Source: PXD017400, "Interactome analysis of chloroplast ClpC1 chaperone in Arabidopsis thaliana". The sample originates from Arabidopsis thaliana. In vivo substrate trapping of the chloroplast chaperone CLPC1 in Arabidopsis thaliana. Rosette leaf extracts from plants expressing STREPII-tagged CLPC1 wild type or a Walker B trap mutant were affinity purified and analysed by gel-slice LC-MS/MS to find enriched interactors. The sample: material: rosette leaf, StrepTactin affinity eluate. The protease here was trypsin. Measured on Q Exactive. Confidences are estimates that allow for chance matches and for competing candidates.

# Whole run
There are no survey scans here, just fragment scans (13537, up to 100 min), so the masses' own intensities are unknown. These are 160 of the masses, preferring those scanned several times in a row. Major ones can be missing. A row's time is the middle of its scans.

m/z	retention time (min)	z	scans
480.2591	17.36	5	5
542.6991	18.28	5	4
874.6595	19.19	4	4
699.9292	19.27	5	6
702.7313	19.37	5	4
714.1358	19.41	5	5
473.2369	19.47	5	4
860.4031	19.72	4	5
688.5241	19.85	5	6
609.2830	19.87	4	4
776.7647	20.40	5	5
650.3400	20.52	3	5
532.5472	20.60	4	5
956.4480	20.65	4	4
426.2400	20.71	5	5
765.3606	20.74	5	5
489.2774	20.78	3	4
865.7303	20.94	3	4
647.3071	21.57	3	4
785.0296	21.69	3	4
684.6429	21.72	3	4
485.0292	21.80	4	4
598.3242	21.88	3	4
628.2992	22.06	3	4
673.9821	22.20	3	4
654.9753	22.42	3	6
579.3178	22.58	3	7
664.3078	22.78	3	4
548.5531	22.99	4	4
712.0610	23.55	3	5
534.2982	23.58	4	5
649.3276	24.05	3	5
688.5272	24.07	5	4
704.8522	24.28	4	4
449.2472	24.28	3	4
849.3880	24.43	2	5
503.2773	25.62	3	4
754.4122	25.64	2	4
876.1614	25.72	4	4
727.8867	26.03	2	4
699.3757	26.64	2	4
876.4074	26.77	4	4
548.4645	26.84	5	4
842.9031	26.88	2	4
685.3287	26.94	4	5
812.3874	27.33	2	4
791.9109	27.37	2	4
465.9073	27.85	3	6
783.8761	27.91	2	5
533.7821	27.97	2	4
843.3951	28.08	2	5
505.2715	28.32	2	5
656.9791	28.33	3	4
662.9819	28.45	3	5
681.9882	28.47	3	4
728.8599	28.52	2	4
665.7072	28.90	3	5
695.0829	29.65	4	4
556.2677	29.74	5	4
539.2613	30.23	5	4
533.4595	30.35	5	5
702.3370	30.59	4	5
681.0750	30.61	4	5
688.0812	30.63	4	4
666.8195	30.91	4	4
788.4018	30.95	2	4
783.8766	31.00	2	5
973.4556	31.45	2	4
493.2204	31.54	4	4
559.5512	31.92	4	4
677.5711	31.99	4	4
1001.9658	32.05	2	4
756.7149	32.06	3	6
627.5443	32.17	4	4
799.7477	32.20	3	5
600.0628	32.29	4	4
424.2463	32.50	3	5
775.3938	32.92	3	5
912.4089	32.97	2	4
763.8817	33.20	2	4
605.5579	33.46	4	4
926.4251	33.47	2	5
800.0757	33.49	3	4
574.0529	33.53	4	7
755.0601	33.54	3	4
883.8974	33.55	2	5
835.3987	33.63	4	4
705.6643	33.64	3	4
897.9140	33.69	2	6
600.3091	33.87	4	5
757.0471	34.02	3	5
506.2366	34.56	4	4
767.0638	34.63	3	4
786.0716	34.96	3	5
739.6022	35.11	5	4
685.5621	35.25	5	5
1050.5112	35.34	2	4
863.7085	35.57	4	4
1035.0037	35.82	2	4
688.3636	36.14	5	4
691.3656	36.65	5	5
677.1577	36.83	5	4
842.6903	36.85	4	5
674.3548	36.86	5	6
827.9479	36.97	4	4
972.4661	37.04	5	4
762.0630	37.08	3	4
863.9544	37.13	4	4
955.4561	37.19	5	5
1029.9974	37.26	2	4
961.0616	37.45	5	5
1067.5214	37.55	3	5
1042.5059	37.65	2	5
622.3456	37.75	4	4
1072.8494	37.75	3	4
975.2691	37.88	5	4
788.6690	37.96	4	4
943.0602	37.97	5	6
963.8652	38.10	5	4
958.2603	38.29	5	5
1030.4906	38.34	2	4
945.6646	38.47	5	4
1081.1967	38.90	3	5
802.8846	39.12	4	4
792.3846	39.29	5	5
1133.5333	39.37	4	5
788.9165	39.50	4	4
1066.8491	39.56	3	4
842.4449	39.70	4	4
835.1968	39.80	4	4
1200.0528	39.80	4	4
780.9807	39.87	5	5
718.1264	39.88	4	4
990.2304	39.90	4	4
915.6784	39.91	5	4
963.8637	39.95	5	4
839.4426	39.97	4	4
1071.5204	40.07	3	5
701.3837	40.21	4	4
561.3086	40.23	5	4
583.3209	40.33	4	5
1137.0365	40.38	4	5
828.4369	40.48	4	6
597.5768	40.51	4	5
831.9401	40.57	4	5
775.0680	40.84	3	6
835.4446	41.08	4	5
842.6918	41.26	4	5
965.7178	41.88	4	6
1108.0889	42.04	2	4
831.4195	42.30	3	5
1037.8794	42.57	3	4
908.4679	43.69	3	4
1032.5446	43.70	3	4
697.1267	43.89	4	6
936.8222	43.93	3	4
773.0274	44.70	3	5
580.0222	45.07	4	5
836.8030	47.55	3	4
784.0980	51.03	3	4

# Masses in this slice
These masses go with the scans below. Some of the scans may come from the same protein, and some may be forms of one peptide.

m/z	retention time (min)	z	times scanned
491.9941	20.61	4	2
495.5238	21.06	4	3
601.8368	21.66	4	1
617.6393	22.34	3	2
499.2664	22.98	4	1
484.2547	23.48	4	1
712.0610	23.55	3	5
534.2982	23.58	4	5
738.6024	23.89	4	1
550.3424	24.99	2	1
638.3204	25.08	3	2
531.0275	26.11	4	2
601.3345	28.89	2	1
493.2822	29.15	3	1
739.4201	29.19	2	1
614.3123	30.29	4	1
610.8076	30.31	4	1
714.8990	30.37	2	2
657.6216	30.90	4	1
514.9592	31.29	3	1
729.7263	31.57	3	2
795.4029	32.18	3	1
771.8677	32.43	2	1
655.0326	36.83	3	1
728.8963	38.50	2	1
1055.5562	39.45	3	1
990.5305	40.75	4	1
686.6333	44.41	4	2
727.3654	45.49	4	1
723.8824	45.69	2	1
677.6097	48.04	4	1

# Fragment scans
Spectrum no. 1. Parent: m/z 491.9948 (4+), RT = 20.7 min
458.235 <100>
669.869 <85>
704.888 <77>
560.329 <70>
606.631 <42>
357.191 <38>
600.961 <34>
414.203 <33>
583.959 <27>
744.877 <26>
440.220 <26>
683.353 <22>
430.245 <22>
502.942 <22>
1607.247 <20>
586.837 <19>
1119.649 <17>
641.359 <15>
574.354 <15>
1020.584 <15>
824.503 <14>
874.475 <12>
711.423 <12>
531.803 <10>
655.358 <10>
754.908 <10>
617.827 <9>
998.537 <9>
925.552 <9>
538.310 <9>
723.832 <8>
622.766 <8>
Sequence: none found

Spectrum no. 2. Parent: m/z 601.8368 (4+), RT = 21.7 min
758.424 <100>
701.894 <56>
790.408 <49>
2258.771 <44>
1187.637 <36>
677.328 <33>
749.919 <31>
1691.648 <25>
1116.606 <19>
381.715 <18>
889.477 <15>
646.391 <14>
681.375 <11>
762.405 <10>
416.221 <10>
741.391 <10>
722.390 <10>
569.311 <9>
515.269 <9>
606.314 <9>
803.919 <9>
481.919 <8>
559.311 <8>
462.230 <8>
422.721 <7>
Sequence: GFKETNLVISKAEVNQGNTVKK - 0.90
Source protein: Large ribosomal subunit protein uL22c (rpl22, P56795)
Peaks accounted for:
758.424 <100> = y14^2
701.894 <56> = y13^2
790.408 <49> = b7
2258.771 <44> = unassigned
1187.637 <36> = y11
677.328 <33> = b6
749.919 <31> = b14-H2O^2
1691.648 <25> = unassigned
1116.606 <19> = y10
381.715 <18> = unassigned
889.477 <15> = b8
646.391 <14> = y6
681.375 <11> = unassigned
762.405 <10> = unassigned
416.221 <10> = unassigned
741.391 <10> = unassigned
722.390 <10> = unassigned
569.311 <9> = unassigned
515.269 <9> = unassigned
606.314 <9> = unassigned
803.919 <9> = unassigned
481.919 <8> = unassigned
559.311 <8> = unassigned
462.230 <8> = b4
422.721 <7> = unassigned

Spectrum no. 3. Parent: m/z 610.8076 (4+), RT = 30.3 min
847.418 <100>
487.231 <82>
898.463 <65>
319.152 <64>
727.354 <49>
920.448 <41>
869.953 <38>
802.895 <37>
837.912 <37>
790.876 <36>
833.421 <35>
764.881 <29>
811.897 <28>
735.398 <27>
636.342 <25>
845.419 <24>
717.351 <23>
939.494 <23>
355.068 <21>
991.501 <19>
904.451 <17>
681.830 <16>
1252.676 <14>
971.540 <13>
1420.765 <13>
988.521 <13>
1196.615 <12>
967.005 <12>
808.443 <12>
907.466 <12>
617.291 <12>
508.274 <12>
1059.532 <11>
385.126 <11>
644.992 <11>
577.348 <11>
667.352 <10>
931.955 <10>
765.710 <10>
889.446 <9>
Sequence: FLSC[Carbamidomethyl]HGPLANRQPGSAFLPAHY - 0.90
Source protein: Large ribosomal subunit protein uL16z (RPL10A, Q93VT9)
Peaks accounted for:
847.418 <100> = b16^2
487.231 <82> = y4
898.463 <65> = y17^2
319.152 <64> = unassigned
727.354 <49> = y20^3
920.448 <41> = unassigned
869.953 <38> = y16^2
802.895 <37> = b15-H2O^2
837.912 <37> = unassigned
790.876 <36> = unassigned
833.421 <35> = unassigned
764.881 <29> = y14^2
811.897 <28> = b15^2
735.398 <27> = unassigned
636.342 <25> = unassigned
845.419 <24> = unassigned
717.351 <23> = unassigned
939.494 <23> = unassigned
355.068 <21> = unassigned
991.501 <19> = unassigned
904.451 <17> = unassigned
681.830 <16> = unassigned
1252.676 <14> = unassigned
971.540 <13> = unassigned
1420.765 <13> = unassigned
988.521 <13> = unassigned
1196.615 <12> = unassigned
967.005 <12> = y18^2
808.443 <12> = unassigned
907.466 <12> = unassigned
617.291 <12> = unassigned
508.274 <12> = unassigned
1059.532 <11> = y10
385.126 <11> = internal-SC[Carbamidomethyl]H
644.992 <11> = y18^3
577.348 <11> = unassigned
667.352 <10> = unassigned
931.955 <10> = unassigned
765.710 <10> = unassigned
889.446 <9> = y17-H2O^2

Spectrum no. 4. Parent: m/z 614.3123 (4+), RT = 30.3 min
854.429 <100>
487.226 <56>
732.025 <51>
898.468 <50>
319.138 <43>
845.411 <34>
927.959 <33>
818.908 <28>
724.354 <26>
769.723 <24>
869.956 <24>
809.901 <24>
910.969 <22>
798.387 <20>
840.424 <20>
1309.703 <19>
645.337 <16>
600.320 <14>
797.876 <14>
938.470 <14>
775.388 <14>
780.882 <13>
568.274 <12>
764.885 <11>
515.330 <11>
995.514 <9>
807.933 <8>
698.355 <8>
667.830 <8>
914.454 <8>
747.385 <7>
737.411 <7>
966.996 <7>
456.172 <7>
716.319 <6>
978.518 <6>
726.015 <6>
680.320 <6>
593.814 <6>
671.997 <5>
Compared with scan 3, the neutral mass is about 14.02 Da heavier. Shared peaks include scan 3's y4, y14^2, y16^2, y17^2 and y18^2. Moved by the same mass, divided by the ion's charge: that scan's b15^2 to 818.91, b16^2 to 854.43, y20^3 to 732.03.
Sequence: FLSC[Propionamide]HGPLANRQPGSAFLPAHY - 0.70; else something else - 0.30
Source protein: Large ribosomal subunit protein uL16z (RPL10A, Q93VT9), if the peptide is right
Peaks accounted for:
854.429 <100> = b16^2
487.226 <56> = y4
732.025 <51> = y20^3
898.468 <50> = y17^2
319.138 <43> = y2
845.411 <34> = b16-H2O^2
927.959 <33> = b17^2
818.908 <28> = b15^2
724.354 <26> = unassigned
769.723 <24> = y21^3
869.956 <24> = y16^2
809.901 <24> = b15-H2O^2
910.969 <22> = unassigned
798.387 <20> = unassigned
840.424 <20> = unassigned
1309.703 <19> = unassigned
645.337 <16> = unassigned
600.320 <14> = y5
797.876 <14> = unassigned
938.470 <14> = unassigned
775.388 <14> = b14^2
780.882 <13> = unassigned
568.274 <12> = unassigned
764.885 <11> = y14^2
515.330 <11> = unassigned
995.514 <9> = unassigned
807.933 <8> = unassigned
698.355 <8> = b12^2
667.830 <8> = unassigned
914.454 <8> = unassigned
747.385 <7> = y6
737.411 <7> = unassigned
966.996 <7> = y18^2
456.172 <7> = unassigned
716.319 <6> = b6
978.518 <6> = unassigned
726.015 <6> = unassigned
680.320 <6> = unassigned
593.814 <6> = unassigned
671.997 <5> = unassigned

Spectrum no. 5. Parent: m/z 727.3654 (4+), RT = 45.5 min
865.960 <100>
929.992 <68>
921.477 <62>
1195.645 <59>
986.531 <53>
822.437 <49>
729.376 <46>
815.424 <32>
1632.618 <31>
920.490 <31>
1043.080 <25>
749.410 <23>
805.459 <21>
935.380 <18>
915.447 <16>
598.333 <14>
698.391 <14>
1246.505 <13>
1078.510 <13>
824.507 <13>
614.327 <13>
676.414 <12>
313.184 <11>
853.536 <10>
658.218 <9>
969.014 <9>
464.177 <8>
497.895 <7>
Sequence: FGGSDNDELLQSFTSLFKDEYKIPR - 0.90
Source protein: Fatty-acid-binding protein 1 (FAP1, Q9M1X2)
Peaks accounted for:
865.960 <100> = y14^2
929.992 <68> = y15^2
921.477 <62> = y15-NH3^2
1195.645 <59> = y9
986.531 <53> = y16^2
822.437 <49> = y13^2
729.376 <46> = unassigned
815.424 <32> = unassigned
1632.618 <31> = unassigned
920.490 <31> = y7
1043.080 <25> = y17^2
749.410 <23> = unassigned
805.459 <21> = y6
935.380 <18> = b9
915.447 <16> = unassigned
598.333 <14> = y9^2
698.391 <14> = y11^2
1246.505 <13> = b12-NH3
1078.510 <13> = unassigned
824.507 <13> = unassigned
614.327 <13> = unassigned
676.414 <12> = y5
313.184 <11> = unassigned
853.536 <10> = unassigned
658.218 <9> = unassigned
969.014 <9> = unassigned
464.177 <8> = b5
497.895 <7> = unassigned

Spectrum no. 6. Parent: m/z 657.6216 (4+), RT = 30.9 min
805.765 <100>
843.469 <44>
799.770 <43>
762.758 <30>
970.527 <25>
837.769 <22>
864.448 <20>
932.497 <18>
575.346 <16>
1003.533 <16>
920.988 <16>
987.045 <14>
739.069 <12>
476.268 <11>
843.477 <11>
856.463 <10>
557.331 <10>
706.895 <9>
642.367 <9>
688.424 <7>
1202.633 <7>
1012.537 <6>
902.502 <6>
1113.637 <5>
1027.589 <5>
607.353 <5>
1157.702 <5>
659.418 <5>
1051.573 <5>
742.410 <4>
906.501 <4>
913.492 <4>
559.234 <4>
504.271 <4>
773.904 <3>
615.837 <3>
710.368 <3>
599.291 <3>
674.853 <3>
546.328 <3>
Sequence: VLEALEGLKKKTDAQADEIVTVEK - 0.99
Source protein: Small ribosomal subunit protein bS20c (AT9943_LOCUS11094, A0A7G2ELT2)
Peaks accounted for:
805.765 <100> = y22^3
843.469 <44> = y23^3
799.770 <43> = unassigned
762.758 <30> = y21^3
970.527 <25> = b18^2
837.769 <22> = unassigned
864.448 <20> = unassigned
932.497 <18> = y8
575.346 <16> = y5
1003.533 <16> = y9
920.988 <16> = unassigned
987.045 <14> = y18^2
739.069 <12> = y20^3
476.268 <11> = y4
843.477 <11> = unassigned
856.463 <10> = unassigned
557.331 <10> = y5-H2O
706.895 <9> = unassigned
642.367 <9> = unassigned
688.424 <7> = y6
1202.633 <7> = y11
1012.537 <6> = unassigned
902.502 <6> = unassigned
1113.637 <5> = unassigned
1027.589 <5> = unassigned
607.353 <5> = unassigned
1157.702 <5> = unassigned
659.418 <5> = unassigned
1051.573 <5> = y19^2
742.410 <4> = unassigned
906.501 <4> = unassigned
913.492 <4> = unassigned
559.234 <4> = unassigned
504.271 <4> = unassigned
773.904 <3> = y14^2
615.837 <3> = unassigned
710.368 <3> = unassigned
599.291 <3> = unassigned
674.853 <3> = unassigned
546.328 <3> = unassigned

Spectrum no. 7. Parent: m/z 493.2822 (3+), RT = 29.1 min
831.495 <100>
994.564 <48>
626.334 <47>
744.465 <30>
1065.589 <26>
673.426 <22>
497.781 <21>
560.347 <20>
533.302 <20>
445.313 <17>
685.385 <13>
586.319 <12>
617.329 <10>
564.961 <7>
Sequence: LIGEAYSAIDKAVK - 0.99
Source protein: Small ribosomal subunit protein bS20c (AT9943_LOCUS11094, A0A7G2ELT2)
Peaks accounted for:
831.495 <100> = y8
994.564 <48> = y9
626.334 <47> = y12^2
744.465 <30> = y7
1065.589 <26> = y10
673.426 <22> = y6
497.781 <21> = y9^2
560.347 <20> = y5
533.302 <20> = y10^2
445.313 <17> = y4
685.385 <13> = unassigned
586.319 <12> = unassigned
617.329 <10> = y12-H2O^2
564.961 <7> = unassigned

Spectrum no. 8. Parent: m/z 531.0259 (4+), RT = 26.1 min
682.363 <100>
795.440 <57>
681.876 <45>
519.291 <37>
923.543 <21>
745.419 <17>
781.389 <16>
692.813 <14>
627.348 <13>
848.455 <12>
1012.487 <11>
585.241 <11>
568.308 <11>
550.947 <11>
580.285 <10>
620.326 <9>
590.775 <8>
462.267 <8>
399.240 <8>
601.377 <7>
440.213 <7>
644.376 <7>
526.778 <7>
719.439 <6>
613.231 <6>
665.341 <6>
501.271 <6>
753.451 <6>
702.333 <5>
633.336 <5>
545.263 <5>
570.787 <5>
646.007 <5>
Sequence: QGSDGWKPENVKIYGSSIR - 0.90
Source protein: Embryo-specific protein ATS3A (ATS3A, Q681K2)
Peaks accounted for:
682.363 <100> = y6
795.440 <57> = y7
681.876 <45> = y12^2
519.291 <37> = y5
923.543 <21> = y8
745.419 <17> = unassigned
781.389 <16> = unassigned
692.813 <14> = unassigned
627.348 <13> = unassigned
848.455 <12> = unassigned
1012.487 <11> = unassigned
585.241 <11> = unassigned
568.308 <11> = internal-PENVK
550.947 <11> = unassigned
580.285 <10> = unassigned
620.326 <9> = unassigned
590.775 <8> = b11-H2O^2
462.267 <8> = y4
399.240 <8> = unassigned
601.377 <7> = unassigned
440.213 <7> = internal-PENV
644.376 <7> = unassigned
526.778 <7> = unassigned
719.439 <6> = unassigned
613.231 <6> = b6-H2O
665.341 <6> = unassigned
501.271 <6> = y5-H2O
753.451 <6> = unassigned
702.333 <5> = unassigned
633.336 <5> = y11^2
545.263 <5> = unassigned
570.787 <5> = unassigned
646.007 <5> = y17^3

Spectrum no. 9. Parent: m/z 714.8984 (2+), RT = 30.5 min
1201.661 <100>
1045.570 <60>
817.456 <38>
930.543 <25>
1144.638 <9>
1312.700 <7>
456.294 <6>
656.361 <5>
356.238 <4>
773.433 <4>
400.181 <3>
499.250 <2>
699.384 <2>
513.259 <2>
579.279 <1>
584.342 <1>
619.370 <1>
Sequence: VQGVDITPYPIAR - 0.99
Source protein: MD-2-related lipid recognition domain-containing protein / ML domain-containing protein (At3g11780, F4J7G5)
Peaks accounted for:
1201.661 <100> = y11
1045.570 <60> = y9
817.456 <38> = y7
930.543 <25> = y8
1144.638 <9> = y10
1312.700 <7> = y12-NH3
456.294 <6> = y4
656.361 <5> = y12-H2O^2
356.238 <4> = unassigned
773.433 <4> = unassigned
400.181 <3> = internal-QGVD
499.250 <2> = b5
699.384 <2> = y6-NH3
513.259 <2> = unassigned
579.279 <1> = unassigned
584.342 <1> = unassigned
619.370 <1> = unassigned

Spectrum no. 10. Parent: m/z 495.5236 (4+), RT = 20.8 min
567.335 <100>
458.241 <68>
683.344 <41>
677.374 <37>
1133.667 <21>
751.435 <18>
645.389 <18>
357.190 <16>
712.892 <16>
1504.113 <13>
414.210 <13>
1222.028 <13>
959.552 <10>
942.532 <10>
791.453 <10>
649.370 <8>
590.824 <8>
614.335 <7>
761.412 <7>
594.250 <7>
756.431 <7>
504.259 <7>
Sequence: RAETPAGYPC[Carbamidomethyl]IR[Methyl]PIHVK - 0.35; else something else - 0.65
Source protein: Germin-like protein subfamily 3 member 1 (GLP1, P94040), if the peptide is right
Peaks accounted for:
567.335 <100> = y9^2
458.241 <68> = b4
683.344 <41> = b7
677.374 <37> = y11^2
1133.667 <21> = y9
751.435 <18> = unassigned
645.389 <18> = unassigned
357.190 <16> = b3
712.892 <16> = y12^2
1504.113 <13> = unassigned
414.210 <13> = unassigned
1222.028 <13> = unassigned
959.552 <10> = unassigned
942.532 <10> = unassigned
791.453 <10> = unassigned
649.370 <8> = unassigned
590.824 <8> = unassigned
614.335 <7> = unassigned
761.412 <7> = y13^2
594.250 <7> = unassigned
756.431 <7> = unassigned
504.259 <7> = unassigned

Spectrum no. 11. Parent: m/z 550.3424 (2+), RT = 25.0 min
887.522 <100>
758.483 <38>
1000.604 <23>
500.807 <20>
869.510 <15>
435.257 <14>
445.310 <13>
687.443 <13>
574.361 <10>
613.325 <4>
Sequence: VLEALEGLKK - 0.99
Source protein: Small ribosomal subunit protein bS20c (AT9943_LOCUS11094, A0A7G2ELT2)
Peaks accounted for:
887.522 <100> = y8
758.483 <38> = y7
1000.604 <23> = y9
500.807 <20> = y9^2
869.510 <15> = y8-H2O
435.257 <14> = y8-H2O^2
445.310 <13> = y4
687.443 <13> = y6
574.361 <10> = y5
613.325 <4> = unassigned

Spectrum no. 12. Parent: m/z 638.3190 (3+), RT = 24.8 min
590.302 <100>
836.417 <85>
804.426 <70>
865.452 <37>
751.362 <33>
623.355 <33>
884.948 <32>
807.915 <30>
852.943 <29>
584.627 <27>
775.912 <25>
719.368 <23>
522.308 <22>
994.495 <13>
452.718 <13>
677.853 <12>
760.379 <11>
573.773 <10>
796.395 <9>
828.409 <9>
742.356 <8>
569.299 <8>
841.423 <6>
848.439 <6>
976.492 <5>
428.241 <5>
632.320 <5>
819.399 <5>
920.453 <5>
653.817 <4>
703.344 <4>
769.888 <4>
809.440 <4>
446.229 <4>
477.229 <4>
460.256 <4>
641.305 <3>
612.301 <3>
Sequence: SGPGIM[Oxidation]RGFEGGQTALYR - 0.99
Source protein: Large ribosomal subunit protein uL15c (RPL15, P25873)
Peaks accounted for:
590.302 <100> = y16^3
836.417 <85> = y15^2
804.426 <70> = y15-CH4SO^2
865.452 <37> = y8
751.362 <33> = y13^2
623.355 <33> = y5
884.948 <32> = y16^2
807.915 <30> = y14^2
852.943 <29> = unassigned
584.627 <27> = unassigned
775.912 <25> = y14-CH4SO^2
719.368 <23> = y13-CH4SO^2
522.308 <22> = y4
994.495 <13> = y9
452.718 <13> = unassigned
677.853 <12> = y12^2
760.379 <11> = unassigned
573.773 <10> = unassigned
796.395 <9> = unassigned
828.409 <9> = unassigned
742.356 <8> = y13-H2O^2
569.299 <8> = unassigned
841.423 <6> = unassigned
848.439 <6> = y8-NH3
976.492 <5> = y9-H2O
428.241 <5> = unassigned
632.320 <5> = precursor-H2O^3
819.399 <5> = unassigned
920.453 <5> = unassigned
653.817 <4> = unassigned
703.344 <4> = unassigned
769.888 <4> = unassigned
809.440 <4> = unassigned
446.229 <4> = unassigned
477.229 <4> = unassigned
460.256 <4> = unassigned
641.305 <3> = unassigned
612.301 <3> = unassigned

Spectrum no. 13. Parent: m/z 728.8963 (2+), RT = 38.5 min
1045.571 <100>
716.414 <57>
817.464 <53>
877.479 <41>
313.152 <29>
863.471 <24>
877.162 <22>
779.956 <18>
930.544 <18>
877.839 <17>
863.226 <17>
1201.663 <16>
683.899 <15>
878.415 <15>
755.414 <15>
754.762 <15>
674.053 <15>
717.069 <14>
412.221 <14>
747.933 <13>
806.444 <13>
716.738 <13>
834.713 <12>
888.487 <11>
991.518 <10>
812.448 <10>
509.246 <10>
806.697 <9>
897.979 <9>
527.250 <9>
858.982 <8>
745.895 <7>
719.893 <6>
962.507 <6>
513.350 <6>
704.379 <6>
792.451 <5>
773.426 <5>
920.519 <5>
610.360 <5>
Against scan 9, this peptide measures about 28.00 Da heavier. Recurring here: that scan's y7, y8, y9 and y11. Shifted by that mass: scan 9's b5 to 527.25.
Sequence: [Formyl]-VQGVDITPYPIAR - 0.90
Source protein: MD-2-related lipid recognition domain-containing protein / ML domain-containing protein (At3g11780, F4J7G5)
Peaks accounted for:
1045.571 <100> = y9
716.414 <57> = y6
817.464 <53> = y7
877.479 <41> = unassigned
313.152 <29> = b3
863.471 <24> = unassigned
877.162 <22> = unassigned
779.956 <18> = unassigned
930.544 <18> = y8
877.839 <17> = unassigned
863.226 <17> = unassigned
1201.663 <16> = y11
683.899 <15> = unassigned
878.415 <15> = unassigned
755.414 <15> = unassigned
754.762 <15> = unassigned
674.053 <15> = unassigned
717.069 <14> = unassigned
412.221 <14> = b4
747.933 <13> = unassigned
806.444 <13> = unassigned
716.738 <13> = unassigned
834.713 <12> = unassigned
888.487 <11> = unassigned
991.518 <10> = unassigned
812.448 <10> = unassigned
509.246 <10> = unassigned
806.697 <9> = unassigned
897.979 <9> = unassigned
527.250 <9> = b5
858.982 <8> = unassigned
745.895 <7> = unassigned
719.893 <6> = precursor-H2O^2
962.507 <6> = unassigned
513.350 <6> = unassigned
704.379 <6> = unassigned
792.451 <5> = unassigned
773.426 <5> = unassigned
920.519 <5> = unassigned
610.360 <5> = unassigned

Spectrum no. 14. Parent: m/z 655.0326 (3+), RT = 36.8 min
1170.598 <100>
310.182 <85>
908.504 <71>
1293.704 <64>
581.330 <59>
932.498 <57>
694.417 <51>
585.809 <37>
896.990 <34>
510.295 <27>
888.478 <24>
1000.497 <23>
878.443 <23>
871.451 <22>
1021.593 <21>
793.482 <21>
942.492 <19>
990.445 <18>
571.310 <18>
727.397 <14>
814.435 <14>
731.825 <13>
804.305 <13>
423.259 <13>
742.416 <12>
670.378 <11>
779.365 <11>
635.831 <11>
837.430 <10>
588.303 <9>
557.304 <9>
Sequence: VAEEKLGSQLDVLASIKY - 0.99
Source protein: Large ribosomal subunit protein uL13y (RPL13AB, Q9LRX8)
Peaks accounted for:
1170.598 <100> = b11
310.182 <85> = unassigned
908.504 <71> = y8
1293.704 <64> = y12
581.330 <59> = y5
932.498 <57> = y17^2
694.417 <51> = y6
585.809 <37> = b11^2
896.990 <34> = y16^2
510.295 <27> = y4
888.478 <24> = y16-NH3^2
1000.497 <23> = unassigned
878.443 <23> = unassigned
871.451 <22> = unassigned
1021.593 <21> = y9
793.482 <21> = y7
942.492 <19> = b9
990.445 <18> = unassigned
571.310 <18> = unassigned
727.397 <14> = b7
814.435 <14> = b8
731.825 <13> = unassigned
804.305 <13> = unassigned
423.259 <13> = y3
742.416 <12> = unassigned
670.378 <11> = b6
779.365 <11> = unassigned
635.831 <11> = unassigned
837.430 <10> = unassigned
588.303 <9> = unassigned
557.304 <9> = b5

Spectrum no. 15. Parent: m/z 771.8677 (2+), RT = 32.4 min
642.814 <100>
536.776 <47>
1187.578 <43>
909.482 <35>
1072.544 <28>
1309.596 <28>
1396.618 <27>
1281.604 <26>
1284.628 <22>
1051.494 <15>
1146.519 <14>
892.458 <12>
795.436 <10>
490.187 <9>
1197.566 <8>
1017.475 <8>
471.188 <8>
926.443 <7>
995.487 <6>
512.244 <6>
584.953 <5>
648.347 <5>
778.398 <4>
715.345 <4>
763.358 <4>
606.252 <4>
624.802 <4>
Sequence: [Gln->pyro-Glu]-QFPDYNIREYSK - 0.99
Source protein: hypothetical protein (At5g61220, A0A384KR66)
Peaks accounted for:
642.814 <100> = y10^2
536.776 <47> = y8^2
1187.578 <43> = y9
909.482 <35> = y7
1072.544 <28> = y8
1309.596 <28> = b10
1396.618 <27> = b11
1281.604 <26> = unassigned
1284.628 <22> = y10
1051.494 <15> = unassigned
1146.519 <14> = b9
892.458 <12> = y7-NH3
795.436 <10> = y6
490.187 <9> = unassigned
1197.566 <8> = unassigned
1017.475 <8> = b8
471.188 <8> = b4
926.443 <7> = unassigned
995.487 <6> = unassigned
512.244 <6> = unassigned
584.953 <5> = unassigned
648.347 <5> = unassigned
778.398 <4> = unassigned
715.345 <4> = unassigned
763.358 <4> = precursor-NH3^2
606.252 <4> = unassigned
624.802 <4> = unassigned

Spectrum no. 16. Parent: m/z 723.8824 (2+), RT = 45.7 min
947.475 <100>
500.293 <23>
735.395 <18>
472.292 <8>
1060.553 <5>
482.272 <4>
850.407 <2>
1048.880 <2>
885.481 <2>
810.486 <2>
Sequence: [Gln->pyro-Glu]-QFKIPDWFLNR - 0.90
Source protein: Small ribosomal subunit protein uS13z/uS13y/uS13x (RPS18A, P34788)
Peaks accounted for:
947.475 <100> = y7
500.293 <23> = b4
735.395 <18> = y5
472.292 <8> = a4
1060.553 <5> = y8
482.272 <4> = b4-H2O
850.407 <2> = y6
1048.880 <2> = unassigned
885.481 <2> = unassigned
810.486 <2> = unassigned

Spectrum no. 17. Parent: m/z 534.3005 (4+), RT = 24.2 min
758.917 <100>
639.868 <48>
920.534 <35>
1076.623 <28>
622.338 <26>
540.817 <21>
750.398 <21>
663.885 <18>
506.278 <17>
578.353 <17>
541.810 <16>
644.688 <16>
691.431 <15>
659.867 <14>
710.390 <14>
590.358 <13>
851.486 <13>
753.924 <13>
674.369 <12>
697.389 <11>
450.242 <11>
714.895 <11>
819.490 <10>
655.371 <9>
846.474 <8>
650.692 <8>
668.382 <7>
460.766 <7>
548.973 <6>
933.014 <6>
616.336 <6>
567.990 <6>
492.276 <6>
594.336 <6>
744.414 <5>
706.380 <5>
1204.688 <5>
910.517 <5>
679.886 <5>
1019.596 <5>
Sequence: GIVYGKPTNQGVTQLKFQR - 0.99
Source protein: Large ribosomal subunit protein eL15z (RPL15A, O23515) (or a close relative)
Peaks accounted for:
758.917 <100> = y13^2
639.868 <48> = unassigned
920.534 <35> = y7
1076.623 <28> = y9
622.338 <26> = y16^3
540.817 <21> = unassigned
750.398 <21> = y13-NH3^2
663.885 <18> = unassigned
506.278 <17> = y13^3
578.353 <17> = unassigned
541.810 <16> = unassigned
644.688 <16> = unassigned
691.431 <15> = y5
659.867 <14> = y11^2
710.390 <14> = y12^2
590.358 <13> = unassigned
851.486 <13> = y15^2
753.924 <13> = unassigned
674.369 <12> = unassigned
697.389 <11> = unassigned
450.242 <11> = y3
714.895 <11> = unassigned
819.490 <10> = y6
655.371 <9> = y17^3
846.474 <8> = unassigned
650.692 <8> = unassigned
668.382 <7> = unassigned
460.766 <7> = y7^2
548.973 <6> = y14^3
933.014 <6> = y16^2
616.336 <6> = unassigned
567.990 <6> = y15^3
492.276 <6> = unassigned
594.336 <6> = y10-NH3^2
744.414 <5> = unassigned
706.380 <5> = unassigned
1204.688 <5> = y10
910.517 <5> = unassigned
679.886 <5> = unassigned
1019.596 <5> = y8

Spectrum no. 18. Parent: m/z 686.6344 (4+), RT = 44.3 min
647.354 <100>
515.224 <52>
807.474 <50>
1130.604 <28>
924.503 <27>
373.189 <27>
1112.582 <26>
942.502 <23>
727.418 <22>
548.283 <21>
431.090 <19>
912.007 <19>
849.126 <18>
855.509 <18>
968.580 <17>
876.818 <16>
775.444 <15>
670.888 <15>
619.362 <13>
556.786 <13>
Sequence: VVERYPPTTSPFQIEKDIQKLLAA - 0.60; else something else - 0.40
Source protein: Phospholipid hydroperoxide glutathione peroxidase 1, chloroplastic (GPX1, P52032) (or a close relative), if the peptide is right
Peaks accounted for:
647.354 <100> = b5
515.224 <52> = unassigned
807.474 <50> = y14^2
1130.604 <28> = b10
924.503 <27> = b8-H2O
373.189 <27> = internal-PFQ
1112.582 <26> = b10-H2O
942.502 <23> = b8
727.418 <22> = unassigned
548.283 <21> = internal-VERY
431.090 <19> = unassigned
912.007 <19> = unassigned
849.126 <18> = y22^3
855.509 <18> = unassigned
968.580 <17> = unassigned
876.818 <16> = unassigned
775.444 <15> = unassigned
670.888 <15> = unassigned
619.362 <13> = a5
556.786 <13> = b10-H2O^2

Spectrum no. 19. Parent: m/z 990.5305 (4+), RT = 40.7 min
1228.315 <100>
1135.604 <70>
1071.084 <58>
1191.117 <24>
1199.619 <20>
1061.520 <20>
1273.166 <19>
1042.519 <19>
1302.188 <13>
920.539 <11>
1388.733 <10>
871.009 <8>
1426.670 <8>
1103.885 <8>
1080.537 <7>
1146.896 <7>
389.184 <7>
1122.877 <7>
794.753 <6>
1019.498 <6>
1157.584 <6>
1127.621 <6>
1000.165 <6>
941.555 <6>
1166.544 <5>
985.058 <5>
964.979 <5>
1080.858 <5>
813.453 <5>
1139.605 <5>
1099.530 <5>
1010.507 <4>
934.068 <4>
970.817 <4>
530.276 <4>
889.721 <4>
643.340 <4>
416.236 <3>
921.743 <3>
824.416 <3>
Sequence: YLPVNIKDIETAGFQEGDEVSLETLKQKGLINPSGR - 0.90
Source protein: Large ribosomal subunit protein uL15c (RPL15, P25873)
Peaks accounted for:
1228.315 <100> = y34^3
1135.604 <70> = y21^2
1071.084 <58> = y20^2
1191.117 <24> = y22-NH3^2
1199.619 <20> = y22^2
1061.520 <20> = unassigned
1273.166 <19> = y23^2
1042.519 <19> = unassigned
1302.188 <13> = unassigned
920.539 <11> = y17^2
1388.733 <10> = unassigned
871.009 <8> = y16^2
1426.670 <8> = unassigned
1103.885 <8> = unassigned
1080.537 <7> = unassigned
1146.896 <7> = unassigned
389.184 <7> = unassigned
1122.877 <7> = unassigned
794.753 <6> = unassigned
1019.498 <6> = unassigned
1157.584 <6> = unassigned
1127.621 <6> = unassigned
1000.165 <6> = unassigned
941.555 <6> = y9
1166.544 <5> = unassigned
985.058 <5> = y18^2
964.979 <5> = unassigned
1080.858 <5> = unassigned
813.453 <5> = y8
1139.605 <5> = unassigned
1099.530 <5> = unassigned
1010.507 <4> = unassigned
934.068 <4> = unassigned
970.817 <4> = unassigned
530.276 <4> = y5
889.721 <4> = unassigned
643.340 <4> = unassigned
416.236 <3> = unassigned
921.743 <3> = unassigned
824.416 <3> = unassigned

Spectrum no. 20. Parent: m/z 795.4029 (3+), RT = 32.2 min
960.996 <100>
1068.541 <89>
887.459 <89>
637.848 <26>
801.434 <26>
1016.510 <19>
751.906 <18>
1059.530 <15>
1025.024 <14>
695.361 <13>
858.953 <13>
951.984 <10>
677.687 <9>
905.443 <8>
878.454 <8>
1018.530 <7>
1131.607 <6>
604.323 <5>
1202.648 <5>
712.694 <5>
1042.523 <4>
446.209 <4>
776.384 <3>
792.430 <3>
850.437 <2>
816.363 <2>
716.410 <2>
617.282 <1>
Sequence: TFSQFGDVIDSKIINDRESGR - 0.99
Source protein: Glycine-rich RNA-binding protein 8 (RBG8, Q03251)
Peaks accounted for:
960.996 <100> = y17^2
1068.541 <89> = y19^2
887.459 <89> = y16^2
637.848 <26> = y11^2
801.434 <26> = y14^2
1016.510 <19> = y18-NH3^2
751.906 <18> = y13^2
1059.530 <15> = y19-H2O^2
1025.024 <14> = y18^2
695.361 <13> = y12^2
858.953 <13> = y15^2
951.984 <10> = y17-H2O^2
677.687 <9> = unassigned
905.443 <8> = unassigned
878.454 <8> = y16-H2O^2
1018.530 <7> = unassigned
1131.607 <6> = unassigned
604.323 <5> = y5
1202.648 <5> = unassigned
712.694 <5> = y19^3
1042.523 <4> = y9-NH3
446.209 <4> = b4-H2O
776.384 <3> = unassigned
792.430 <3> = y14-H2O^2
850.437 <2> = y15-NH3^2
816.363 <2> = y7-NH3
716.410 <2> = unassigned
617.282 <1> = unassigned

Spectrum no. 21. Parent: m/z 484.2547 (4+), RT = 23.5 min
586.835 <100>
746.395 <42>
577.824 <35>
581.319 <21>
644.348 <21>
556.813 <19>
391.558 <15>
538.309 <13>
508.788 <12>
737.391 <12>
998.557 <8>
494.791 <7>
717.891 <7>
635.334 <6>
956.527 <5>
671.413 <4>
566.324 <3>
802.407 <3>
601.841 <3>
Sequence: VVDEGFDPSYGARPLRR - 0.90
Source protein: Chaperone protein ClpC2, chloroplastic (CLPC2, Q9SXJ7)
Peaks accounted for:
586.835 <100> = y10^2
746.395 <42> = y13^2
577.824 <35> = y10-H2O^2
581.319 <21> = unassigned
644.348 <21> = y11^2
556.813 <19> = unassigned
391.558 <15> = y10^3
538.309 <13> = y9^2
508.788 <12> = unassigned
737.391 <12> = y13-H2O^2
998.557 <8> = unassigned
494.791 <7> = y8^2
717.891 <7> = y12^2
635.334 <6> = y11-H2O^2
956.527 <5> = unassigned
671.413 <4> = unassigned
566.324 <3> = unassigned
802.407 <3> = unassigned
601.841 <3> = unassigned

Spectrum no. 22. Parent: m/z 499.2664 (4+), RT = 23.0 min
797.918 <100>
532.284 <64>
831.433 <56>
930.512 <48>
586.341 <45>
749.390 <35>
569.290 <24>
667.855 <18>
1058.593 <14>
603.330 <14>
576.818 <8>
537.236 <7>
Sequence: SIAQPYEFKVGSTPGKER - 0.90
Source protein: Peptidyl-prolyl cis-trans isomerase FKBP18, chloroplastic (FKBP18, Q9LM71)
Peaks accounted for:
797.918 <100> = y14^2
532.284 <64> = y14^3
831.433 <56> = y8
930.512 <48> = y9
586.341 <45> = y5
749.390 <35> = y13^2
569.290 <24> = unassigned
667.855 <18> = y12^2
1058.593 <14> = y10
603.330 <14> = y11^2
576.818 <8> = unassigned
537.236 <7> = internal-PYEF

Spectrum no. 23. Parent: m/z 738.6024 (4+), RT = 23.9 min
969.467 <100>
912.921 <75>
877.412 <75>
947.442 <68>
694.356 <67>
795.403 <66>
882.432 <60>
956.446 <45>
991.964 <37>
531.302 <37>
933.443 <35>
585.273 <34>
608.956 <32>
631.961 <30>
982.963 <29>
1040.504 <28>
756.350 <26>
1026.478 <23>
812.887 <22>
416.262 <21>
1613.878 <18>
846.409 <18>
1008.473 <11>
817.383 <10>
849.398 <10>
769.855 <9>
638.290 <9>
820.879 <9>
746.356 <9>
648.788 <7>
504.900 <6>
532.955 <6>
Sequence: SKGGEWTAKQHEGDLEASASSTYDLQR - 0.90
Source protein: Large ribosomal subunit protein P3y (RPP3B, Q9LVC9)
Peaks accounted for:
969.467 <100> = y8
912.921 <75> = b17^2
877.412 <75> = b16^2
947.442 <68> = b18-H2O^2
694.356 <67> = y5
795.403 <66> = y6
882.432 <60> = y7
956.446 <45> = b18^2
991.964 <37> = b19^2
531.302 <37> = unassigned
933.443 <35> = unassigned
585.273 <34> = b16^3
608.956 <32> = b17^3
631.961 <30> = unassigned
982.963 <29> = b19-H2O^2
1040.504 <28> = y9
756.350 <26> = b14^2
1026.478 <23> = b20-H2O^2
812.887 <22> = b15^2
416.262 <21> = y3
1613.878 <18> = unassigned
846.409 <18> = unassigned
1008.473 <11> = unassigned
817.383 <10> = b8
849.398 <10> = unassigned
769.855 <9> = y14-NH3^2
638.290 <9> = unassigned
820.879 <9> = unassigned
746.356 <9> = b7
648.788 <7> = unassigned
504.900 <6> = unassigned
532.955 <6> = unassigned

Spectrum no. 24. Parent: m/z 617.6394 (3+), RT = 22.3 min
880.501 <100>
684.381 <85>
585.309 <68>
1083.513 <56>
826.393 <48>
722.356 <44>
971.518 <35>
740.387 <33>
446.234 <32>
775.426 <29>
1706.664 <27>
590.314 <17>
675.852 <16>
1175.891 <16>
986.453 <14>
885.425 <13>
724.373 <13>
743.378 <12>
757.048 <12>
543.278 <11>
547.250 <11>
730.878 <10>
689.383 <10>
Sequence: SKTPEPQPTYFEPSSR - 0.90
Source protein: hypothetical protein (AT9943_LOCUS7267, A0A7G2EBR4)
Peaks accounted for:
880.501 <100> = unassigned
684.381 <85> = unassigned
585.309 <68> = unassigned
1083.513 <56> = y9
826.393 <48> = unassigned
722.356 <44> = y6
971.518 <35> = unassigned
740.387 <33> = unassigned
446.234 <32> = y4
775.426 <29> = unassigned
1706.664 <27> = unassigned
590.314 <17> = unassigned
675.852 <16> = unassigned
1175.891 <16> = unassigned
986.453 <14> = y8
885.425 <13> = y7
724.373 <13> = unassigned
743.378 <12> = unassigned
757.048 <12> = unassigned
543.278 <11> = b5
547.250 <11> = unassigned
730.878 <10> = unassigned
689.383 <10> = unassigned

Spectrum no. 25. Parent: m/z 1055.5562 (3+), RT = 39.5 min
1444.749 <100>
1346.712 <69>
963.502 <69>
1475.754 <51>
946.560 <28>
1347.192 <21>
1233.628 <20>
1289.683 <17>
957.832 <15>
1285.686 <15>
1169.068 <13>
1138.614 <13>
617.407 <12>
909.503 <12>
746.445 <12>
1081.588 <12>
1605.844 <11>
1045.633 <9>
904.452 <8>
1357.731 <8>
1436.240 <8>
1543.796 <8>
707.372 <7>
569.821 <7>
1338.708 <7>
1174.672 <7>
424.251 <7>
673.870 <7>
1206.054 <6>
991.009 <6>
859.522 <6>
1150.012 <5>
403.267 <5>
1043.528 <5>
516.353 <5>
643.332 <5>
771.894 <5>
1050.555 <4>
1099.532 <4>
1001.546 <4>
Sequence: YLPVNIKDIETAGFQEGDEVSLETLKQK - 0.99
Source protein: Large ribosomal subunit protein uL15c (RPL15, P25873)
Peaks accounted for:
1444.749 <100> = y26^2
1346.712 <69> = y12
963.502 <69> = y26^3
1475.754 <51> = y13
946.560 <28> = y8
1347.192 <21> = unassigned
1233.628 <20> = unassigned
1289.683 <17> = y11
957.832 <15> = unassigned
1285.686 <15> = unassigned
1169.068 <13> = y21^2
1138.614 <13> = unassigned
617.407 <12> = y5
909.503 <12> = unassigned
746.445 <12> = y6
1081.588 <12> = unassigned
1605.844 <11> = unassigned
1045.633 <9> = y9
904.452 <8> = y16^2
1357.731 <8> = b12
1436.240 <8> = y26-NH3^2
1543.796 <8> = b14-H2O
707.372 <7> = unassigned
569.821 <7> = unassigned
1338.708 <7> = unassigned
1174.672 <7> = y10
424.251 <7> = unassigned
673.870 <7> = y12^2
1206.054 <6> = unassigned
991.009 <6> = unassigned
859.522 <6> = y7
1150.012 <5> = unassigned
403.267 <5> = y3
1043.528 <5> = unassigned
516.353 <5> = y4
643.332 <5> = unassigned
771.894 <5> = unassigned
1050.555 <4> = unassigned
1099.532 <4> = unassigned
1001.546 <4> = unassigned

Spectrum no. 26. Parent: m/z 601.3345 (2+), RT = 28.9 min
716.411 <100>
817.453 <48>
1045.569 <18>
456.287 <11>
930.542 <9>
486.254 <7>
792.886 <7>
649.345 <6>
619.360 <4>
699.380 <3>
Against scan 9, the neutral mass is about 227.13 Da lighter. Recurring here: scan 9's y4, y7, y8 and y9.
Sequence: GVDITPYPIAR - 0.99
Source protein: MD-2-related lipid recognition domain-containing protein / ML domain-containing protein (At3g11780, F4J7G5)
Peaks accounted for:
716.411 <100> = y6
817.453 <48> = y7
1045.569 <18> = y9
456.287 <11> = y4
930.542 <9> = y8
486.254 <7> = b5
792.886 <7> = unassigned
649.345 <6> = unassigned
619.360 <4> = y5
699.380 <3> = y6-NH3

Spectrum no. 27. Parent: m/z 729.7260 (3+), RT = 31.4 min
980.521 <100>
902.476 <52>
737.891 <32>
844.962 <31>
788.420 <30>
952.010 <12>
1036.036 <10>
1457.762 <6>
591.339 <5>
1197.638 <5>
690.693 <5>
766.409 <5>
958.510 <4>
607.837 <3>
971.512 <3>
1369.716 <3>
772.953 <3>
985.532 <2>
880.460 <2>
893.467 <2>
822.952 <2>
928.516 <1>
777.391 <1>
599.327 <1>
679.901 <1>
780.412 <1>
Sequence: VQGVDITPYPIARGEPATFR - 0.90
Source protein: MD-2-related lipid recognition domain-containing protein / ML domain-containing protein (At3g11780, F4J7G5)
Peaks accounted for:
980.521 <100> = y18^2
902.476 <52> = y16^2
737.891 <32> = y13^2
844.962 <31> = y15^2
788.420 <30> = y14^2
952.010 <12> = y17^2
1036.036 <10> = y19-NH3^2
1457.762 <6> = y13-NH3
591.339 <5> = unassigned
1197.638 <5> = y11-NH3
690.693 <5> = unassigned
766.409 <5> = unassigned
958.510 <4> = unassigned
607.837 <3> = y11^2
971.512 <3> = y18-H2O^2
1369.716 <3> = unassigned
772.953 <3> = unassigned
985.532 <2> = unassigned
880.460 <2> = unassigned
893.467 <2> = y16-H2O^2
822.952 <2> = unassigned
928.516 <1> = unassigned
777.391 <1> = y7
599.327 <1> = y11-NH3^2
679.901 <1> = unassigned
780.412 <1> = unassigned

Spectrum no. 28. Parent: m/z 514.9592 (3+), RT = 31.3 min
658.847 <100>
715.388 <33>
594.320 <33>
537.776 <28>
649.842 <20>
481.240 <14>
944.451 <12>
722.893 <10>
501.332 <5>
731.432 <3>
Sequence: LLELISEEDRGLR - 0.90
Source protein: Probable plastid-lipid-associated protein 11, chloroplastic (PAP11, O81304)
Peaks accounted for:
658.847 <100> = y11^2
715.388 <33> = y12^2
594.320 <33> = y10^2
537.776 <28> = y9^2
649.842 <20> = y11-H2O^2
481.240 <14> = y8^2
944.451 <12> = y8-NH3
722.893 <10> = unassigned
501.332 <5> = y4
731.432 <3> = unassigned

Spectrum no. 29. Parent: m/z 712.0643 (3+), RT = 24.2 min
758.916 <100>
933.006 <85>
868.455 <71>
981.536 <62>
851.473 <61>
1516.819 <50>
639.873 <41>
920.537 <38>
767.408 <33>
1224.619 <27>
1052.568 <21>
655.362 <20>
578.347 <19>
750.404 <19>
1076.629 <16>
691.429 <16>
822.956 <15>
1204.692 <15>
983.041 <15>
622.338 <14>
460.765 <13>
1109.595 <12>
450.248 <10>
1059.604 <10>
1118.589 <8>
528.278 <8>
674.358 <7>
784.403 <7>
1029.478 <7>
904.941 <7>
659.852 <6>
Same neutral mass as scan 17, in a different charge state and at about the same time. The peaks in common include that scan's y9, y10, y11^2, y13^2, y15^2, y16^2, y16^3 and y17^3.
Sequence: GIVYGKPTNQGVTQLKFQR - 0.99
Source protein: Large ribosomal subunit protein eL15z (RPL15A, O23515) (or a close relative)
Peaks accounted for:
758.916 <100> = y13^2
933.006 <85> = y16^2
868.455 <71> = unassigned
981.536 <62> = unassigned
851.473 <61> = y15^2
1516.819 <50> = y13
639.873 <41> = unassigned
920.537 <38> = y7
767.408 <33> = unassigned
1224.619 <27> = unassigned
1052.568 <21> = unassigned
655.362 <20> = y17^3
578.347 <19> = y4
750.404 <19> = y13-NH3^2
1076.629 <16> = y9
691.429 <16> = y5
822.956 <15> = y14^2
1204.692 <15> = y10
983.041 <15> = unassigned
622.338 <14> = y16^3
460.765 <13> = y7^2
1109.595 <12> = unassigned
450.248 <10> = y3
1059.604 <10> = y9-NH3
1118.589 <8> = unassigned
528.278 <8> = unassigned
674.358 <7> = unassigned
784.403 <7> = unassigned
1029.478 <7> = unassigned
904.941 <7> = unassigned
659.852 <6> = y11^2

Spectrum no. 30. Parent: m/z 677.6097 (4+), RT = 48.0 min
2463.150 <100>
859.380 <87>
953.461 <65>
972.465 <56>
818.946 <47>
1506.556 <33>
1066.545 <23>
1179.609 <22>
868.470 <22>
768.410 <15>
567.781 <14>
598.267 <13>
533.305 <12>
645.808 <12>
Sequence: KTDAQADEIVTVEKLIGEAYSAIDK - 0.90
Source protein: Small ribosomal subunit protein bS20c (AT9943_LOCUS11094, A0A7G2ELT2)
Peaks accounted for:
2463.150 <100> = unassigned
859.380 <87> = b8
953.461 <65> = y9
972.465 <56> = b9
818.946 <47> = y15^2
1506.556 <33> = unassigned
1066.545 <23> = y10
1179.609 <22> = y11
868.470 <22> = y16^2
768.410 <15> = y14^2
567.781 <14> = unassigned
598.267 <13> = unassigned
533.305 <12> = unassigned
645.808 <12> = unassigned

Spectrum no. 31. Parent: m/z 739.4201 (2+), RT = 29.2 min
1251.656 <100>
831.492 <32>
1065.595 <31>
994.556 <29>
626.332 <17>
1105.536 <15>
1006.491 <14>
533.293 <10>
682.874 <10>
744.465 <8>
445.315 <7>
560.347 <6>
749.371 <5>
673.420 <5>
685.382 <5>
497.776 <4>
The same neutral mass as scan 7, at another charge and at about the same time. Recurring here: scan 7's y6, y7, y8, y9, y9^2, y10, y10^2 and y12^2.
Sequence: LIGEAYSAIDKAVK - 0.99
Source protein: Small ribosomal subunit protein bS20c (AT9943_LOCUS11094, A0A7G2ELT2)
Peaks accounted for:
1251.656 <100> = y12
831.492 <32> = y8
1065.595 <31> = y10
994.556 <29> = y9
626.332 <17> = y12^2
1105.536 <15> = unassigned
1006.491 <14> = unassigned
533.293 <10> = y10^2
682.874 <10> = y13^2
744.465 <8> = y7
445.315 <7> = y4
560.347 <6> = y5
749.371 <5> = unassigned
673.420 <5> = y6
685.382 <5> = unassigned
497.776 <4> = y9^2

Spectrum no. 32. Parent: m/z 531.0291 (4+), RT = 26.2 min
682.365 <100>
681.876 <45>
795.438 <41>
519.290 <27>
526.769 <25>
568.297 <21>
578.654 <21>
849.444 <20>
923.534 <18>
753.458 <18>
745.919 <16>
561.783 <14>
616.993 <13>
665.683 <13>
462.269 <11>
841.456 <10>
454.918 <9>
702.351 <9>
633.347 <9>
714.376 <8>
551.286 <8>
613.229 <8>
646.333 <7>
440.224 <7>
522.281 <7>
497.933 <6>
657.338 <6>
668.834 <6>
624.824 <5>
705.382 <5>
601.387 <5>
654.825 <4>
Same precursor as scan 8 and at about the same time. Shared peaks include scan 8's y4, y5, y7, y8, y11^2 and y12^2.
Sequence: QGSDGWKPENVKIYGSSIR - 0.90
Source protein: Embryo-specific protein ATS3A (ATS3A, Q681K2)
Peaks accounted for:
682.365 <100> = unassigned
681.876 <45> = y12^2
795.438 <41> = y7
519.290 <27> = y5
526.769 <25> = precursor-NH3^4
568.297 <21> = unassigned
578.654 <21> = y15^3
849.444 <20> = unassigned
923.534 <18> = y8
753.458 <18> = unassigned
745.919 <16> = y13^2
561.783 <14> = unassigned
616.993 <13> = y16^3
665.683 <13> = unassigned
462.269 <11> = y4
841.456 <10> = unassigned
454.918 <9> = y12^3
702.351 <9> = unassigned
633.347 <9> = y11^2
714.376 <8> = unassigned
551.286 <8> = unassigned
613.229 <8> = unassigned
646.333 <7> = unassigned
440.224 <7> = unassigned
522.281 <7> = unassigned
497.933 <6> = unassigned
657.338 <6> = unassigned
668.834 <6> = unassigned
624.824 <5> = unassigned
705.382 <5> = unassigned
601.387 <5> = unassigned
654.825 <4> = b12-H2O^2

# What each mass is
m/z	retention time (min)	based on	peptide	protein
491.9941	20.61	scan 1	not assigned	-
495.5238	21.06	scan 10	RAETPAGYPC[Carbamidomethyl]IR[Methyl]PIHVK (only a guess)	GLP1, if the peptide is right
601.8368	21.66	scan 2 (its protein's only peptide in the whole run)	GFKETNLVISKAEVNQGNTVKK	rpl22 (rests on one peptide)
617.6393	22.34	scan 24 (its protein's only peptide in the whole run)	SKTPEPQPTYFEPSSR	hypothetical protein (A0A7G2EBR4) (rests on one peptide)
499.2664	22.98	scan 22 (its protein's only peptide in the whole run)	SIAQPYEFKVGSTPGKER	FKBP18 (rests on one peptide)
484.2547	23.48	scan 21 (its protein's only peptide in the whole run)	VVDEGFDPSYGARPLRR	CLPC2 (rests on one peptide)
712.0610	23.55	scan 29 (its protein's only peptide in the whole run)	GIVYGKPTNQGVTQLKFQR	RPL15A (or a close relative) (rests on one peptide)
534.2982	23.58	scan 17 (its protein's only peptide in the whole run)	GIVYGKPTNQGVTQLKFQR	RPL15A (or a close relative) (rests on one peptide)
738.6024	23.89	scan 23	SKGGEWTAKQHEGDLEASASSTYDLQR	RPP3B
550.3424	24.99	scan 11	VLEALEGLKK	Small ribosomal subunit protein bS20c (A0A7G2ELT2)
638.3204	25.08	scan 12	SGPGIM[Oxidation]RGFEGGQTALYR	RPL15
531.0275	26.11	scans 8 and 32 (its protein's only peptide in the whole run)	QGSDGWKPENVKIYGSSIR	ATS3A (rests on one peptide)
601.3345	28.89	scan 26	GVDITPYPIAR	MD-2-related lipid recognition domain-containing protein / ML domain-containing protein (F4J7G5)
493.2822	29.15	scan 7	LIGEAYSAIDKAVK	Small ribosomal subunit protein bS20c (A0A7G2ELT2)
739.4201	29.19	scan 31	LIGEAYSAIDKAVK	Small ribosomal subunit protein bS20c (A0A7G2ELT2)
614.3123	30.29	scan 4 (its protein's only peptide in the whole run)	FLSC[Propionamide]HGPLANRQPGSAFLPAHY (uncertain)	RPL10A, if the peptide is right (rests on one peptide)
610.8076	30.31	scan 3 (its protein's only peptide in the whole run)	FLSC[Carbamidomethyl]HGPLANRQPGSAFLPAHY	RPL10A (rests on one peptide)
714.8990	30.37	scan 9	VQGVDITPYPIAR	MD-2-related lipid recognition domain-containing protein / ML domain-containing protein (F4J7G5)
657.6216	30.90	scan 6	VLEALEGLKKKTDAQADEIVTVEK	Small ribosomal subunit protein bS20c (A0A7G2ELT2)
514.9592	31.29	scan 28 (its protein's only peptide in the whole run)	LLELISEEDRGLR	PAP11 (rests on one peptide)
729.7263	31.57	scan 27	VQGVDITPYPIARGEPATFR	MD-2-related lipid recognition domain-containing protein / ML domain-containing protein (F4J7G5)
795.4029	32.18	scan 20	TFSQFGDVIDSKIINDRESGR	RBG8
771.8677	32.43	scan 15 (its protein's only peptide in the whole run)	[Gln->pyro-Glu]-QFPDYNIREYSK	hypothetical protein (A0A384KR66) (rests on one peptide)
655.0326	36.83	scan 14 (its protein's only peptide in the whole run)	VAEEKLGSQLDVLASIKY	RPL13AB (rests on one peptide)
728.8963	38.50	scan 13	[Formyl]-VQGVDITPYPIAR	MD-2-related lipid recognition domain-containing protein / ML domain-containing protein (F4J7G5)
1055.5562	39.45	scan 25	YLPVNIKDIETAGFQEGDEVSLETLKQK	RPL15
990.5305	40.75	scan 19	YLPVNIKDIETAGFQEGDEVSLETLKQKGLINPSGR	RPL15
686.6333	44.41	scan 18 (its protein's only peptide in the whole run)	VVERYPPTTSPFQIEKDIQKLLAA (uncertain)	GPX1 (or a close relative), if the peptide is right (rests on one peptide)
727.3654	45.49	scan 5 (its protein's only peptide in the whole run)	FGGSDNDELLQSFTSLFKDEYKIPR	FAP1 (rests on one peptide)
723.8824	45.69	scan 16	[Gln->pyro-Glu]-QFKIPDWFLNR	RPS18A
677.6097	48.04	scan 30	KTDAQADEIVTVEKLIGEAYSAIDK	Small ribosomal subunit protein bS20c (A0A7G2ELT2)

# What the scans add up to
- Scans 6, 7, 11, 30 and 31: 4 peptides of Small ribosomal subunit protein bS20c (AT9943_LOCUS11094, A0A7G2ELT2). These scans cover residues 953-990 of its 1037 residues.
- Scans 9, 13, 26 and 27: 3 peptides of MD-2-related lipid recognition domain-containing protein / ML domain-containing protein (At3g11780, F4J7G5). These scans cover residues 40-59 of its 171 residues.
- Scans 12, 19 and 25: 3 peptides of Large ribosomal subunit protein uL15c (RPL15, P25873). These scans cover residues 122-139 and 158-193 of its 277 residues.